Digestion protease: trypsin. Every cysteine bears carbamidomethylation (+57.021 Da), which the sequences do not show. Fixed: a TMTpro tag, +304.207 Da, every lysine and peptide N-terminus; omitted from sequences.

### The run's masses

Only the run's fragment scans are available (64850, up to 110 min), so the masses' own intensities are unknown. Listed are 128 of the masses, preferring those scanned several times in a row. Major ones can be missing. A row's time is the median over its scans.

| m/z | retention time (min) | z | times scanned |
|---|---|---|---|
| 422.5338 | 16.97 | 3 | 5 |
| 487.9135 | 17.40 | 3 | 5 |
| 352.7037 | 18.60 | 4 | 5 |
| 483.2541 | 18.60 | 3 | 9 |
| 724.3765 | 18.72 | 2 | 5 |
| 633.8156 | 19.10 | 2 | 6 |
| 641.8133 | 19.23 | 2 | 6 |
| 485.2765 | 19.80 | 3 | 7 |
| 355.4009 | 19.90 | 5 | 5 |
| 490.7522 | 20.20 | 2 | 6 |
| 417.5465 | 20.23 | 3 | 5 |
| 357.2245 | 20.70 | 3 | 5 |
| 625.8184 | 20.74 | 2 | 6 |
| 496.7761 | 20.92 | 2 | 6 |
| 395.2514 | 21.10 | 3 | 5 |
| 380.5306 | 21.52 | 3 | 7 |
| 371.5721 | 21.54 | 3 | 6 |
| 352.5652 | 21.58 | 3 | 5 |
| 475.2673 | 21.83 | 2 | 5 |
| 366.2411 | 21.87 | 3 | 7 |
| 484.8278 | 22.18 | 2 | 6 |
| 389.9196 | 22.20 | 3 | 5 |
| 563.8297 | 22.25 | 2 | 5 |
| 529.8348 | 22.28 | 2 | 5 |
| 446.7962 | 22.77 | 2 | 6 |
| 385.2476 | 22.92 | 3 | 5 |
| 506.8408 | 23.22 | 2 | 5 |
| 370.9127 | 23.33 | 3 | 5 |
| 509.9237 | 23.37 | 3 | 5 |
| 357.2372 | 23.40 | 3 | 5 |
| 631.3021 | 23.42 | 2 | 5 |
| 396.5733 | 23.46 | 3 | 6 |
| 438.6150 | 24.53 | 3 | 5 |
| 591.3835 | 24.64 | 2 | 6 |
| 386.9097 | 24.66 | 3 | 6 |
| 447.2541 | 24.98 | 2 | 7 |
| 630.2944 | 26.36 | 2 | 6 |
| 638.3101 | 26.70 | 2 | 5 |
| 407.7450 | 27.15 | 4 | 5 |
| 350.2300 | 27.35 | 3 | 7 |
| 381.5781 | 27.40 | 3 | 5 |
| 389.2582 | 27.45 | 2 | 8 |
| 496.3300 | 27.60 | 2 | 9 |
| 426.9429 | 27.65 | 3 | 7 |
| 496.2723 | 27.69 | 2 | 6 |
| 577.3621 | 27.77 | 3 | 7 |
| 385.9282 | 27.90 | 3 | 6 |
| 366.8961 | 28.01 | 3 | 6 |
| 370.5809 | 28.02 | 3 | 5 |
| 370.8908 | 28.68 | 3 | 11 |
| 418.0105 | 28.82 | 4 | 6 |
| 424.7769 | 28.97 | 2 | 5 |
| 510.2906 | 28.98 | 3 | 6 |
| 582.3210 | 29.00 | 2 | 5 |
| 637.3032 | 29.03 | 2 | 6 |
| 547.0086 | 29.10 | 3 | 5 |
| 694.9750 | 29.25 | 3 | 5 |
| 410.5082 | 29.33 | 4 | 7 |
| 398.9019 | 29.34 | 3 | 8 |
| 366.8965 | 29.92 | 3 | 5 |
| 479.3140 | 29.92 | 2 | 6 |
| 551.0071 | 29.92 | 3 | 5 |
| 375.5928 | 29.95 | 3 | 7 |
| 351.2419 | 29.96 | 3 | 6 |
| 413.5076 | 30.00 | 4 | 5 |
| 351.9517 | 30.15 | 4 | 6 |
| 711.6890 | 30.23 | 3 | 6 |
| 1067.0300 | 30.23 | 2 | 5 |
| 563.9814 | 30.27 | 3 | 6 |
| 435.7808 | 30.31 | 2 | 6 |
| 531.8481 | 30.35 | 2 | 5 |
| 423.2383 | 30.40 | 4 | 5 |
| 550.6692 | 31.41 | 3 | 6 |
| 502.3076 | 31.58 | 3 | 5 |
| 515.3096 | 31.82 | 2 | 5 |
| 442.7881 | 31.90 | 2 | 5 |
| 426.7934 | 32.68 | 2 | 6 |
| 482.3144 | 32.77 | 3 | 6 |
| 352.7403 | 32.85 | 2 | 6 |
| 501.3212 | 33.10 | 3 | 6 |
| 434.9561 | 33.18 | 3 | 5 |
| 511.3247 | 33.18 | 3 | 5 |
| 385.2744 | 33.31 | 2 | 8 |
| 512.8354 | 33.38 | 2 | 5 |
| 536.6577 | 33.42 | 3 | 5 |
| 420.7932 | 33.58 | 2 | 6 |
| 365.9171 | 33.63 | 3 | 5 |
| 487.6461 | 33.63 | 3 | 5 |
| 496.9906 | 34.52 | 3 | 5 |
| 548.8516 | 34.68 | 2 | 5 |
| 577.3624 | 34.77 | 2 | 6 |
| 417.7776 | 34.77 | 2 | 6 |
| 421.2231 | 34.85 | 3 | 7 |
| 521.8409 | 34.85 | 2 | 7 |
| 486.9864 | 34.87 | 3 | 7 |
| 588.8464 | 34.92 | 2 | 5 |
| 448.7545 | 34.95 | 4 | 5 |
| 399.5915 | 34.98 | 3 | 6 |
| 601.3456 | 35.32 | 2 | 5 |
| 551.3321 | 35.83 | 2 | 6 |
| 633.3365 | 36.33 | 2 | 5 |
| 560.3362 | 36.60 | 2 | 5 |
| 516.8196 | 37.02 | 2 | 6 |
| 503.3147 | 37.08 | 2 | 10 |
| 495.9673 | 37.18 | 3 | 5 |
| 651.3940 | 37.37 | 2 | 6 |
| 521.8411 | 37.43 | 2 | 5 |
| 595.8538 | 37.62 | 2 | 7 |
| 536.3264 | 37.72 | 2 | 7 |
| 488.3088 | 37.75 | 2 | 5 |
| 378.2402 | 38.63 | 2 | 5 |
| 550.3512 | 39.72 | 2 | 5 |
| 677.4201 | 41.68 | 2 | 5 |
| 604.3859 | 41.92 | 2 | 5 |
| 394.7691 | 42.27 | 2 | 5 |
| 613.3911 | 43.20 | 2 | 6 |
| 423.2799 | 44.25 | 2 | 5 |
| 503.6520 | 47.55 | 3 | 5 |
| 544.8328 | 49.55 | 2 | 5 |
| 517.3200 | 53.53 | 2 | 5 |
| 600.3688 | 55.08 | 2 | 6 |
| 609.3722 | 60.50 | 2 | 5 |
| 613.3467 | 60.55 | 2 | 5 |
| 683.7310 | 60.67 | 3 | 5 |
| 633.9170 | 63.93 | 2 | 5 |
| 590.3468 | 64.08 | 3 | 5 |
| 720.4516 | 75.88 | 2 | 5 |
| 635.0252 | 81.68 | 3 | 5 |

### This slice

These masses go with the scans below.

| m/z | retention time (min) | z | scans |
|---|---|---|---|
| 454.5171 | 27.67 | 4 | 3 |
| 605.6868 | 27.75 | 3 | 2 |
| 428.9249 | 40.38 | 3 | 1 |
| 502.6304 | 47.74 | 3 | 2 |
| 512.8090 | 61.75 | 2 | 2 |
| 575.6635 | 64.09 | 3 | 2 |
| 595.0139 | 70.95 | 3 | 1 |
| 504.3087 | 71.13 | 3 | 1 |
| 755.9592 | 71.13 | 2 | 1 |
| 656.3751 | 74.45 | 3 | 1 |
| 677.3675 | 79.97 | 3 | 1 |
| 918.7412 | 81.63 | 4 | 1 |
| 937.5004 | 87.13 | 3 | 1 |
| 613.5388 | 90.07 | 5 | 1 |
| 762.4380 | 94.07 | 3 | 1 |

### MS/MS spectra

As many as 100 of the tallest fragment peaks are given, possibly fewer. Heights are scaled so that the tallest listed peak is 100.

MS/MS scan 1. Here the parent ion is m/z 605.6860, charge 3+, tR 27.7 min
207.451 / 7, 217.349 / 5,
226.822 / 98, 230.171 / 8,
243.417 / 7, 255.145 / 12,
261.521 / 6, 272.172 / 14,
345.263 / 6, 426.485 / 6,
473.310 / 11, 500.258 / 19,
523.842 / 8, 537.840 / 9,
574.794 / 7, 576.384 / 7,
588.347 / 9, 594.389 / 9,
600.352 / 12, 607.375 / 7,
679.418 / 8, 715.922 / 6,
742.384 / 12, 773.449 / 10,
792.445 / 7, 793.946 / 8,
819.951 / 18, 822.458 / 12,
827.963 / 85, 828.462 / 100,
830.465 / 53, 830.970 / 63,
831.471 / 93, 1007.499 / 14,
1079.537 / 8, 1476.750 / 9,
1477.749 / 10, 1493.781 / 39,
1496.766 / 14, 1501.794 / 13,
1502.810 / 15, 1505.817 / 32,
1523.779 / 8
Peptide: KAHQIENNPR, 90%
What each peak is: {"255.145": "y2-NH3", "272.172": "y2", "473.310": "b3++", "500.258": "y4", "742.384": "y6", "1007.499": "y8"}

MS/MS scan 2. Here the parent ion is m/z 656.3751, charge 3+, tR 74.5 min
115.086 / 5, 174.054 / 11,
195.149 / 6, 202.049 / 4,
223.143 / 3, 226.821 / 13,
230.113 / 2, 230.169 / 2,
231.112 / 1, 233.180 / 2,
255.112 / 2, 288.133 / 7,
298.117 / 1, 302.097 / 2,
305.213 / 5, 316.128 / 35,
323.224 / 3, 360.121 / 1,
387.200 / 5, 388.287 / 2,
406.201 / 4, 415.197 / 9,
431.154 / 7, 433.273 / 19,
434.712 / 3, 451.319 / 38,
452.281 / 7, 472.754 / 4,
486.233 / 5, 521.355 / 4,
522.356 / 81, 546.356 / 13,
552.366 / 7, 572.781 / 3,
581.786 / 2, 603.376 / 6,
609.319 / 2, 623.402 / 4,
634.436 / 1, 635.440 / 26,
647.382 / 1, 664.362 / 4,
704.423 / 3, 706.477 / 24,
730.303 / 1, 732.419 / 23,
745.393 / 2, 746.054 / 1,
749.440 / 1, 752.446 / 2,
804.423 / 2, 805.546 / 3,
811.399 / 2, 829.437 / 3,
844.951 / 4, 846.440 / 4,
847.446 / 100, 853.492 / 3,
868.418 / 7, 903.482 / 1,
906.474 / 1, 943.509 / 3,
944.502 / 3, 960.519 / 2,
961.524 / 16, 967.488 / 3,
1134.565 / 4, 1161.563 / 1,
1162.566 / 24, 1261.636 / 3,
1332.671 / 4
Peptide: not identified

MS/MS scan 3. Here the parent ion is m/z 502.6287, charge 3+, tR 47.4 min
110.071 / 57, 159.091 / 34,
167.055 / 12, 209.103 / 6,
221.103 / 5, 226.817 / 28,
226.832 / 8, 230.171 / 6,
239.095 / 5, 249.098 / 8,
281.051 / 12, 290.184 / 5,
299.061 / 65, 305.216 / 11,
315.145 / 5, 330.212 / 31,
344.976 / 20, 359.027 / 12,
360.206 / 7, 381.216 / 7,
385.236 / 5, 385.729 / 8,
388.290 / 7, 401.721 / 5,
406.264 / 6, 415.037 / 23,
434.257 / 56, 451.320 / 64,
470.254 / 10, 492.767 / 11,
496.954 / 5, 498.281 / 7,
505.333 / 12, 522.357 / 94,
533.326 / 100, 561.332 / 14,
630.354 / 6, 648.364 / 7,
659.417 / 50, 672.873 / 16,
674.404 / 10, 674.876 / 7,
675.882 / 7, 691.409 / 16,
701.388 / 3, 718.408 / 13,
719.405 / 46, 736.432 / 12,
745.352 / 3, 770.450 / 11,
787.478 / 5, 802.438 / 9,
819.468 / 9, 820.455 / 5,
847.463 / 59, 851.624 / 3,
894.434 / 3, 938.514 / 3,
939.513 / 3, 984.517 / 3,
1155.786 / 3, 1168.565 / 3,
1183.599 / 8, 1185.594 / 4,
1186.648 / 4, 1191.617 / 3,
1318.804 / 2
Peptide: EVWQHAK, 99%
What each peak is: {"110.071": "immonium H", "159.091": "immonium W", "209.103": "internal HA", "305.216": "cleaved tag", "315.145": "internal WQ", "330.212": "y3++", "385.729": "y4-NH3++", "406.264": "a1", "434.257": "b1", "451.320": "y1", "492.767": "b5++", "496.954": "parent-NH3+++", "505.333": "a2", "522.357": "y2", "533.326": "b2", "659.417": "y3", "691.409": "a3", "701.388": "b3-H2O", "719.405": "b3", "770.450": "y4-NH3", "787.478": "y4", "819.468": "a4", "847.463": "b4", "984.517": "b5"}

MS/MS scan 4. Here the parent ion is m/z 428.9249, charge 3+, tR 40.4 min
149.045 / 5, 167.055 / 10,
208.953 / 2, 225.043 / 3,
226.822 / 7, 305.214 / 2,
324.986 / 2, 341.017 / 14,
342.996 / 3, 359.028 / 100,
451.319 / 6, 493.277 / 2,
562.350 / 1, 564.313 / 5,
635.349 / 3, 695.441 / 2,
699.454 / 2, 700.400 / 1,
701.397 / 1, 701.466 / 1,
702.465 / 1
Peptide: GMAAAQK, 90%
What each peak is: {"305.214": "cleaved tag", "451.319": "y1", "493.277": "b2", "562.350": "y2-NH3", "564.313": "b3", "635.349": "b4"}

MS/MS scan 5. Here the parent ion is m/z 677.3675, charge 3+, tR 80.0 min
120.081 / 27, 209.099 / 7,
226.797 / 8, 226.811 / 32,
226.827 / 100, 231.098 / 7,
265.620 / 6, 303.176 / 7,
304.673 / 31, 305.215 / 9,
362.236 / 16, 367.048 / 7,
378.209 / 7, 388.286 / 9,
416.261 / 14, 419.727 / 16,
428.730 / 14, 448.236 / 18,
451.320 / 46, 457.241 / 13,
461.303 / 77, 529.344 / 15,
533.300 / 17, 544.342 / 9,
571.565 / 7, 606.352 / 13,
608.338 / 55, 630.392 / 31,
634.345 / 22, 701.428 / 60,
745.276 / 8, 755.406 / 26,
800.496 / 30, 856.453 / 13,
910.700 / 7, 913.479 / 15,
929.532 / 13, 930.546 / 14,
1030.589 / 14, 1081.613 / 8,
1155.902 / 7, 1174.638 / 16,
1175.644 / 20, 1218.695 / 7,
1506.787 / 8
Peptide: GVM[Oxidation]FTGSTEVATLLQR, 99%
What each peak is: {"120.081": "immonium F", "231.098": "internal TE", "303.176": "y2", "305.215": "cleaved tag", "362.236": "b1", "416.261": "y3", "461.303": "b2", "529.344": "y4", "544.342": "b3-CH4SO", "608.338": "b3", "630.392": "y5", "701.428": "y6", "755.406": "b4", "800.496": "y7", "856.453": "b5", "913.479": "b6", "929.532": "y8", "1030.589": "y9", "1174.638": "y11", "1175.644": "y11 isotope"}

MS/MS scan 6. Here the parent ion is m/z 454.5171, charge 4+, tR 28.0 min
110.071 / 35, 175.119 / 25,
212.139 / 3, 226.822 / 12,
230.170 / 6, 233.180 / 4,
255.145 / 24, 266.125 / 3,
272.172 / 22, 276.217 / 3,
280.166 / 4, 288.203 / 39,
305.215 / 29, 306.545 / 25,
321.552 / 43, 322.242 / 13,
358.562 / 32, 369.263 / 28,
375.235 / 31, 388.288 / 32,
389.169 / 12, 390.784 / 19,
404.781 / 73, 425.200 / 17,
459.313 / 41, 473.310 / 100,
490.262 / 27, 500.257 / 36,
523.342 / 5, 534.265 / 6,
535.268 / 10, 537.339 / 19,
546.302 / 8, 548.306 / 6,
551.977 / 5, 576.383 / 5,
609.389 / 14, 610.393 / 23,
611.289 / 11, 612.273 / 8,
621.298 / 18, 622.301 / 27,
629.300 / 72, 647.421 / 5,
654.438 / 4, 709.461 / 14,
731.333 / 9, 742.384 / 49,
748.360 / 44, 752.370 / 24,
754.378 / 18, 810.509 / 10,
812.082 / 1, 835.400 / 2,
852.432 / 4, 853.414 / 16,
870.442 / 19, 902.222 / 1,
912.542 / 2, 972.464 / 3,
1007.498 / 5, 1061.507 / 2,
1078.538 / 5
Same neutral mass as scan 1, in a different charge state and at about the same time. Shared peaks include that scan's b3++, y2, y4, y6 and y8.
Peptide: KAHQIENNPR, 99%
What each peak is: {"110.071": "immonium H", "175.119": "y1", "255.145": "y2-NH3", "266.125": "internal HQ", "272.172": "y2", "305.215": "cleaved tag", "358.562": "b4+++", "369.263": "b1++", "404.781": "b2++", "473.310": "b3++", "500.257": "y4", "537.339": "b4++", "611.289": "y5-H2O", "612.273": "y5-NH3", "629.300": "y5", "742.384": "y6", "852.432": "y7-H2O", "853.414": "y7-NH3", "870.442": "y7", "1007.498": "y8", "1061.507": "y9-NH3", "1078.538": "y9"}

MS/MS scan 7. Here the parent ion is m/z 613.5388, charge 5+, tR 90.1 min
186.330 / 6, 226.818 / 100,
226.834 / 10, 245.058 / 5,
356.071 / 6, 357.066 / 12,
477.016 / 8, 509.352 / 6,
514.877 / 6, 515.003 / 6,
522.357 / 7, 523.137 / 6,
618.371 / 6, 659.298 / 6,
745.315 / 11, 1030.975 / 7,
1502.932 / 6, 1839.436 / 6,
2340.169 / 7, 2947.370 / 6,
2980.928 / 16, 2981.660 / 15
Peptide: no peptide assigned

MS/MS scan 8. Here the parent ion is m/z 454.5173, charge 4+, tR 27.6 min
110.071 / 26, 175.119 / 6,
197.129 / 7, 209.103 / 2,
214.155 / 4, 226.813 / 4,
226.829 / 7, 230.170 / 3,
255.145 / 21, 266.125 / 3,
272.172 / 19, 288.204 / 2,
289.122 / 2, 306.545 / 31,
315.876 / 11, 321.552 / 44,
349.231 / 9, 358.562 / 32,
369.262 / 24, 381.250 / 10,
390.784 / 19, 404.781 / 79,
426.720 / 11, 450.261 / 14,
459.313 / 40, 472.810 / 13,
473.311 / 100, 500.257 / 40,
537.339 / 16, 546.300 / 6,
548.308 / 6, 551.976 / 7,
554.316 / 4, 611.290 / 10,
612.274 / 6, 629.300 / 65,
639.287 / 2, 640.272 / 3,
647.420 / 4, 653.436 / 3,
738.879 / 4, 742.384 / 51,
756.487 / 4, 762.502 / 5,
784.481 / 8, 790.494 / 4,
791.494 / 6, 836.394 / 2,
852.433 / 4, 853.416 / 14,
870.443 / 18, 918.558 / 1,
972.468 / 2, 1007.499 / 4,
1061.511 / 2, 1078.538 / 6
Same precursor as scan 6 and at about the same time. Recurring here: that scan's y1, y2, y4, y5, y6, y7, y8 and y9.
Peptide: KAHQIENNPR, 99%
What each peak is: {"110.071": "immonium H", "175.119": "y1", "209.103": "internal AH", "255.145": "y2-NH3", "266.125": "internal HQ", "272.172": "y2", "315.876": "b3+++", "358.562": "b4+++", "369.262": "b1++", "404.781": "b2++", "426.720": "y7-H2O++", "450.261": "parent-NH3++++", "473.311": "b3++", "500.257": "y4", "537.339": "b4++", "611.290": "y5-H2O", "612.274": "y5-NH3", "629.300": "y5", "742.384": "y6", "852.433": "y7-H2O", "853.416": "y7-NH3", "870.443": "y7", "1007.499": "y8", "1061.511": "y9-NH3", "1078.538": "y9"}

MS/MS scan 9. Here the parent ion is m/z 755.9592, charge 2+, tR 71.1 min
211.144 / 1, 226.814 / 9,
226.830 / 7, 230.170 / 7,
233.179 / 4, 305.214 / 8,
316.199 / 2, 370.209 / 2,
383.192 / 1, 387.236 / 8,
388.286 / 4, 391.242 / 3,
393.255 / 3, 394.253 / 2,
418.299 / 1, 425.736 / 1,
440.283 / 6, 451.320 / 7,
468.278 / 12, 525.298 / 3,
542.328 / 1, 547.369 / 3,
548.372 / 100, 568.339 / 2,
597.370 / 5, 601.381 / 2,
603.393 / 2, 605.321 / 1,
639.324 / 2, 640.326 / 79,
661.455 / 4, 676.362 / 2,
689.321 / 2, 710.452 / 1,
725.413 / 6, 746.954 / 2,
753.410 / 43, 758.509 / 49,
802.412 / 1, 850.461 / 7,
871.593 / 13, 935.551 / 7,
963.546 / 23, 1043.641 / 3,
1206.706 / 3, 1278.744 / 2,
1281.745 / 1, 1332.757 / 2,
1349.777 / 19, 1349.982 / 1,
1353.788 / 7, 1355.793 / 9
Peptide: YGDIPLPK, 99%
What each peak is: {"211.144": "internal IP", "305.214": "cleaved tag", "383.192": "internal GDIP", "440.283": "a1", "451.320": "y1", "468.278": "b1", "525.298": "b2", "548.372": "y2", "640.326": "b3", "661.455": "y3", "725.413": "a4", "746.954": "parent-H2O++", "753.410": "b4", "758.509": "y4", "850.461": "b5", "871.593": "y5", "935.551": "a6", "963.546": "b6", "1043.641": "y7"}

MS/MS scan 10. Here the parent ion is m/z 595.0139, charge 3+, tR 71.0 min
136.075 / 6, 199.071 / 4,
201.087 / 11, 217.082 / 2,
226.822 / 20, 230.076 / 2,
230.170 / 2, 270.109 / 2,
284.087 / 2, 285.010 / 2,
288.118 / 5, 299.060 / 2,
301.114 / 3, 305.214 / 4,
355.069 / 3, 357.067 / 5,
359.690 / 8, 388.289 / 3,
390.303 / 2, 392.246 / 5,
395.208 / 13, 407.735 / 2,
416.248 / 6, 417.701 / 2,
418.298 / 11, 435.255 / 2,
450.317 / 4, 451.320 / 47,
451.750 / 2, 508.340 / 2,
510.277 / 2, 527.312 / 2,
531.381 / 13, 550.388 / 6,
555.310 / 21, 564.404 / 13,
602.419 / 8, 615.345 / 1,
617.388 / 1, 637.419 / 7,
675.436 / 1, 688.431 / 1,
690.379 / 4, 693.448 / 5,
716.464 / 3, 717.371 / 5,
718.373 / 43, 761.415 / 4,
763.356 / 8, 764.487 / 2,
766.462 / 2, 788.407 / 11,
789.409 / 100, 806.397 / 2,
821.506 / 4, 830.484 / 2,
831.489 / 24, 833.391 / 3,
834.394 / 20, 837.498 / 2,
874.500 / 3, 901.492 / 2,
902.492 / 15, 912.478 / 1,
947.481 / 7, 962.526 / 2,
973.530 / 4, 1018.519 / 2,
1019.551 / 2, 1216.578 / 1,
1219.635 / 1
Peptide: IIANDMGAEIK, 99%
What each peak is: {"301.114": "internal AND", "305.214": "cleaved tag", "390.303": "a1", "418.298": "b1", "451.320": "y1", "531.381": "b2", "564.404": "y2", "602.419": "b3", "675.436": "y3-H2O", "693.448": "y3", "716.464": "b4", "764.487": "y4", "821.506": "y5", "831.489": "b5", "962.526": "b6", "1019.551": "b7", "1219.635": "b9"}

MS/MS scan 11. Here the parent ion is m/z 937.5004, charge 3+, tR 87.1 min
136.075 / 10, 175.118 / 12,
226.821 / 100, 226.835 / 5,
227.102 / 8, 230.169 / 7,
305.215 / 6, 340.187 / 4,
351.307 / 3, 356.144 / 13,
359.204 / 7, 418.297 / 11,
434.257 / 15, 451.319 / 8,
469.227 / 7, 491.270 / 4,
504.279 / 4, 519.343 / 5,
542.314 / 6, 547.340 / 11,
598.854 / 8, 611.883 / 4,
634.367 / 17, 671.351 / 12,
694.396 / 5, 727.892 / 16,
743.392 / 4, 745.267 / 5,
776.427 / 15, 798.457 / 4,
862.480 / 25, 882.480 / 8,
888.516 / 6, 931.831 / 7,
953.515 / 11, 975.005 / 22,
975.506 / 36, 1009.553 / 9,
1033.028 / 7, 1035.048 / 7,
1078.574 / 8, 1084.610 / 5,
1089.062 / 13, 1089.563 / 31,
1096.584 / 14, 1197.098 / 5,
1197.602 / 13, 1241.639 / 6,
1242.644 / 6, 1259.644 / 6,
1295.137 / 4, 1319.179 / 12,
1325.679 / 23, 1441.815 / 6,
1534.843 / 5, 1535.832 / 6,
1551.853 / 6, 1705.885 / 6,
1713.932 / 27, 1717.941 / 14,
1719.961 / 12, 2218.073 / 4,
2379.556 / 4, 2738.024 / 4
Peptide: LTDLDFSYPEELIATSPVRPSR, 99%
What each peak is: {"136.075": "immonium Y", "175.118": "y1", "305.215": "cleaved tag", "356.144": "internal PEE", "359.204": "y3", "418.297": "b1", "469.227": "internal PEEL", "519.343": "b2", "542.314": "y10++", "598.854": "y11++", "634.367": "b3", "694.396": "y6-NH3", "727.892": "y13++", "776.427": "y14++", "798.457": "y7", "862.480": "b5", "882.480": "y8-NH3", "931.831": "parent-NH3+++", "953.515": "y9-NH3", "975.005": "y17++", "975.506": "y17++ isotope", "1009.553": "b6", "1078.574": "b7-H2O", "1089.062": "y19++", "1089.563": "y19++ isotope", "1096.584": "b7", "1197.098": "y21++", "1241.639": "b8-H2O", "1242.644": "b8-H2O isotope", "1259.644": "b8", "1551.853": "y14"}

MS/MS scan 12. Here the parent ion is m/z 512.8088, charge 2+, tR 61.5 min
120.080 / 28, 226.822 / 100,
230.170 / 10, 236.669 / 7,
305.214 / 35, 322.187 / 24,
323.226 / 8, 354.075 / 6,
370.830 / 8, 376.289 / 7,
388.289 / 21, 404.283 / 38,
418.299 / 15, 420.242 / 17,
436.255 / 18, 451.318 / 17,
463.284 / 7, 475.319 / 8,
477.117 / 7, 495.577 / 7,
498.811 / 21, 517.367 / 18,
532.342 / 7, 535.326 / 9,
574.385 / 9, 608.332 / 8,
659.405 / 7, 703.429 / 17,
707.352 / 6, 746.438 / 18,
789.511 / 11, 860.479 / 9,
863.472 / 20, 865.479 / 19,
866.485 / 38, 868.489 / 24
Peptide: unassigned

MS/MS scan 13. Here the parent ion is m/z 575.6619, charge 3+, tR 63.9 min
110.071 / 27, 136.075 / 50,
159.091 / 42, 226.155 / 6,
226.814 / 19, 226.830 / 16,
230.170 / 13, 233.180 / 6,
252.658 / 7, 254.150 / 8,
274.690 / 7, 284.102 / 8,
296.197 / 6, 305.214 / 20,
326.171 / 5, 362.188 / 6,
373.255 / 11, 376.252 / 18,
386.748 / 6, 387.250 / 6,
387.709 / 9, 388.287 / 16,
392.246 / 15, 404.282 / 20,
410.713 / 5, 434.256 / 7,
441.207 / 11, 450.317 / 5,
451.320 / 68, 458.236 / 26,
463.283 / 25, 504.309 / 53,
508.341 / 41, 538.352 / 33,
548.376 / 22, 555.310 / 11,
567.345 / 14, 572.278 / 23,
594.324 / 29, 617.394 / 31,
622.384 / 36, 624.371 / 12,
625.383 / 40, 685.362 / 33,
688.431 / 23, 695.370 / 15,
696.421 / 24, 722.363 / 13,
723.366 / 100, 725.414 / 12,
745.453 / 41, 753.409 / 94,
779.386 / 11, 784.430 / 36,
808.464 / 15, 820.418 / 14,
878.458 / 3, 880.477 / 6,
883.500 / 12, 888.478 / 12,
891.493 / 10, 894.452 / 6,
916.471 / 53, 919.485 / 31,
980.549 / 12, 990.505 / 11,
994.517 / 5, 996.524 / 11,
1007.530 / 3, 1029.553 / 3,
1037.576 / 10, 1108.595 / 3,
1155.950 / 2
Peptide: VYGEYLASSK, 99%
What each peak is: {"136.075": "immonium Y", "305.214": "cleaved tag", "404.282": "b1", "451.320": "y1", "538.352": "y2", "567.345": "b2", "624.371": "b3", "625.383": "y3", "696.421": "y4", "725.414": "a4", "753.409": "b4", "888.478": "a5", "916.471": "b5", "1029.553": "b6"}
Likely interfering peptide: AQLAGPVVLNPGER, charge 3, m/z 575.67; its peaks: y4 458.236, b2 504.309, y5 572.278, b3 617.394, y6 685.362, b4 688.431, b5 745.453, y7 784.430, y8 883.500, y9 980.549, y10 1037.576

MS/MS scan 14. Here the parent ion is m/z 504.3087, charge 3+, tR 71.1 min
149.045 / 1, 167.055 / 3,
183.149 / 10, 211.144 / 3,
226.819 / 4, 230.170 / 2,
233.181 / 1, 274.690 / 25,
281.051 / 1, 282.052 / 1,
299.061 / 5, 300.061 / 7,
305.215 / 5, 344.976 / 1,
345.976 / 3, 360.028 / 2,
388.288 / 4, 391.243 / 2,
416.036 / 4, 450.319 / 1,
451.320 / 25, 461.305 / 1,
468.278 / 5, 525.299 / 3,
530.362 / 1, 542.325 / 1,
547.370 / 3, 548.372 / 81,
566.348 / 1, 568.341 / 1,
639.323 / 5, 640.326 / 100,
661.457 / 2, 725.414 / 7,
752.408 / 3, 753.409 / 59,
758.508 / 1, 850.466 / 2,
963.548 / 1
Same neutral mass as scan 9, at another charge and at about the same time. Shared peaks include scan 9's b3, b4, b5, b6, y1, y2, y3 and y4.
Peptide: YGDIPLPK, 99%
What each peak is: {"183.149": "internal IP-CO", "211.144": "internal IP", "274.690": "y2++", "305.215": "cleaved tag", "451.320": "y1", "468.278": "b1", "525.299": "b2", "530.362": "y2-H2O", "548.372": "y2", "640.326": "b3", "661.457": "y3", "725.414": "a4", "753.409": "b4", "758.508": "y4", "850.466": "b5", "963.548": "b6"}

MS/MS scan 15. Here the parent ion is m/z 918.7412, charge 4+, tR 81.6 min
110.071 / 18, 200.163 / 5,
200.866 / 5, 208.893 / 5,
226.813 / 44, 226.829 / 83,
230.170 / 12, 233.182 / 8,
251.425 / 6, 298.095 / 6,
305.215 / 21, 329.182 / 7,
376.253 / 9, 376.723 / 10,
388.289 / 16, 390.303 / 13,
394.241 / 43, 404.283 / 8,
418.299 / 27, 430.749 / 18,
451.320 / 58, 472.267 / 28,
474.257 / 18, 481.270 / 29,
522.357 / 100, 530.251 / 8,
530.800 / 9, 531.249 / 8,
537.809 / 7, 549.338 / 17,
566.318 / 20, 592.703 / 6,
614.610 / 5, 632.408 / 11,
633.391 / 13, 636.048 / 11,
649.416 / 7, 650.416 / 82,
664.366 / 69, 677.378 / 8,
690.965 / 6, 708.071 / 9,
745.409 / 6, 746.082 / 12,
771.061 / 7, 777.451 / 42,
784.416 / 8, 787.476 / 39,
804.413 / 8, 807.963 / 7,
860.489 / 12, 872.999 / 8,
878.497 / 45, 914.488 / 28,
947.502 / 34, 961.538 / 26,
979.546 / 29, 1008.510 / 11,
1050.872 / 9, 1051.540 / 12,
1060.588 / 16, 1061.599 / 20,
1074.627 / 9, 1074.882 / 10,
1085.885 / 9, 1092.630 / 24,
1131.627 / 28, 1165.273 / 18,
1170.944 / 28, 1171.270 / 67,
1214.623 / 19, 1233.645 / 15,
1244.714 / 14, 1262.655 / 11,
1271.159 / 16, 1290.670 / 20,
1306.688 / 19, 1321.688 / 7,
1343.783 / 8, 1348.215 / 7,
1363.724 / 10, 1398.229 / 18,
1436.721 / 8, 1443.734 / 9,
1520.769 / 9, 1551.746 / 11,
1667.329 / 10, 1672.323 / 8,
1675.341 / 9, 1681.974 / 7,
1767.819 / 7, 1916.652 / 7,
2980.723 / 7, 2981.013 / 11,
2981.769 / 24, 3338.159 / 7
Peptide: LMDLTTLNDDDTDEKVIALCHQAK, 99%
What each peak is: {"110.071": "immonium H", "298.095": "internal CH", "305.215": "cleaved tag", "329.182": "internal TLN", "390.303": "a1", "394.241": "y4++", "418.299": "b1", "451.320": "y1", "474.257": "y5++", "522.357": "y2", "530.800": "y6++", "549.338": "b2", "566.318": "y7++", "592.703": "y10+++", "632.408": "y3-H2O", "633.391": "y3-NH3", "650.416": "y3", "664.366": "b3", "677.378": "internal DEK", "746.082": "y14+++", "777.451": "b4", "784.416": "y15+++", "787.476": "y4", "860.489": "b5-H2O", "878.497": "b5", "914.488": "parent-NH3++++", "947.502": "y5", "961.538": "b6-H2O", "979.546": "b6", "1050.872": "b22+++", "1060.588": "y6", "1061.599": "y6 isotope", "1074.627": "b7-H2O", "1092.630": "b7", "1131.627": "y7", "1214.623": "b16++", "1233.645": "y16++", "1244.714": "y8", "1262.655": "b17-NH3++", "1271.159": "b17++", "1290.670": "y17++", "1306.688": "b18++", "1321.688": "b9", "1343.783": "y9", "1436.721": "b10", "1551.746": "b11", "1767.819": "b13"}

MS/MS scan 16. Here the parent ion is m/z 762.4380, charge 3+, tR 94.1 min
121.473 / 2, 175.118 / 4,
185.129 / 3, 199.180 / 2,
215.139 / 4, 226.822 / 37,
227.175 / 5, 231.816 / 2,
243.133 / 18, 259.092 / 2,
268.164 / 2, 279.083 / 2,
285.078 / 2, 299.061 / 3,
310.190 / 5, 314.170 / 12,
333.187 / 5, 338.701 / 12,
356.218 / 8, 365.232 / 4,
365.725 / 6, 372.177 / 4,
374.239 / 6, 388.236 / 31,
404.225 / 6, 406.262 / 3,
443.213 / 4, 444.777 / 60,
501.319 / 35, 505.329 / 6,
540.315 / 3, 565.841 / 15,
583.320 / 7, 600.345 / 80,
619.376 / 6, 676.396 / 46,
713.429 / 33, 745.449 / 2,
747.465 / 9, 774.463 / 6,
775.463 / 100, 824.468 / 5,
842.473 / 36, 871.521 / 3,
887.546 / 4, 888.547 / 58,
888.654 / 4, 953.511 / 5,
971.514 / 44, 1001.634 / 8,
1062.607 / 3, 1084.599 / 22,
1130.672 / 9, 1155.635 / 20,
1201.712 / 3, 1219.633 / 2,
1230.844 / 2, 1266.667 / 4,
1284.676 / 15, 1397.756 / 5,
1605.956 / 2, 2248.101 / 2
Peptide: TVNGVILEALEEIPVAGTR, 99%
What each peak is: {"175.118": "y1", "185.129": "internal AL", "199.180": "internal IL-CO", "215.139": "internal LE-CO", "227.175": "internal IL", "243.133": "internal LE", "259.092": "internal EE", "268.164": "internal PVA", "314.170": "internal LEA", "333.187": "y3", "356.218": "internal ILE", "372.177": "internal LEE", "404.225": "y4", "406.262": "b1", "443.213": "internal EALE", "505.329": "b2", "583.320": "y6-NH3", "600.345": "y6", "619.376": "b3", "676.396": "b4", "713.429": "y7", "747.465": "a5", "775.463": "b5", "824.468": "y8-H2O", "842.473": "y8", "871.521": "b6-NH3", "888.547": "b6", "953.511": "y9-H2O", "971.514": "y9", "1001.634": "b7", "1084.599": "y10", "1130.672": "b8", "1155.635": "y11", "1201.712": "b9", "1266.667": "y12-H2O", "1284.676": "y12", "1397.756": "y13"}

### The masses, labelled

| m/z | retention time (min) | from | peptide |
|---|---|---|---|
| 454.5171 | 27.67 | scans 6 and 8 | KAHQIENNPR |
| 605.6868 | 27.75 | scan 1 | KAHQIENNPR |
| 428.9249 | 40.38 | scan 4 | GMAAAQK |
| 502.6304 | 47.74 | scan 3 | EVWQHAK |
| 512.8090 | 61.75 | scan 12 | unassigned |
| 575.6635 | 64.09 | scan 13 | VYGEYLASSK |
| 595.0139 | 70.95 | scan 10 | IIANDMGAEIK |
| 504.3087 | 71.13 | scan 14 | YGDIPLPK |
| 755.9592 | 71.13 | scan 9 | YGDIPLPK |
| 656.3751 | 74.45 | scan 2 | unassigned |
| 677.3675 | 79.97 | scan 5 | GVM[Oxidation]FTGSTEVATLLQR |
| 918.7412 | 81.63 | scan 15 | LMDLTTLNDDDTDEKVIALCHQAK |
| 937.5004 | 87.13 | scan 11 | LTDLDFSYPEELIATSPVRPSR |
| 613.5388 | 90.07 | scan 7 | unassigned |
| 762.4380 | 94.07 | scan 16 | TVNGVILEALEEIPVAGTR |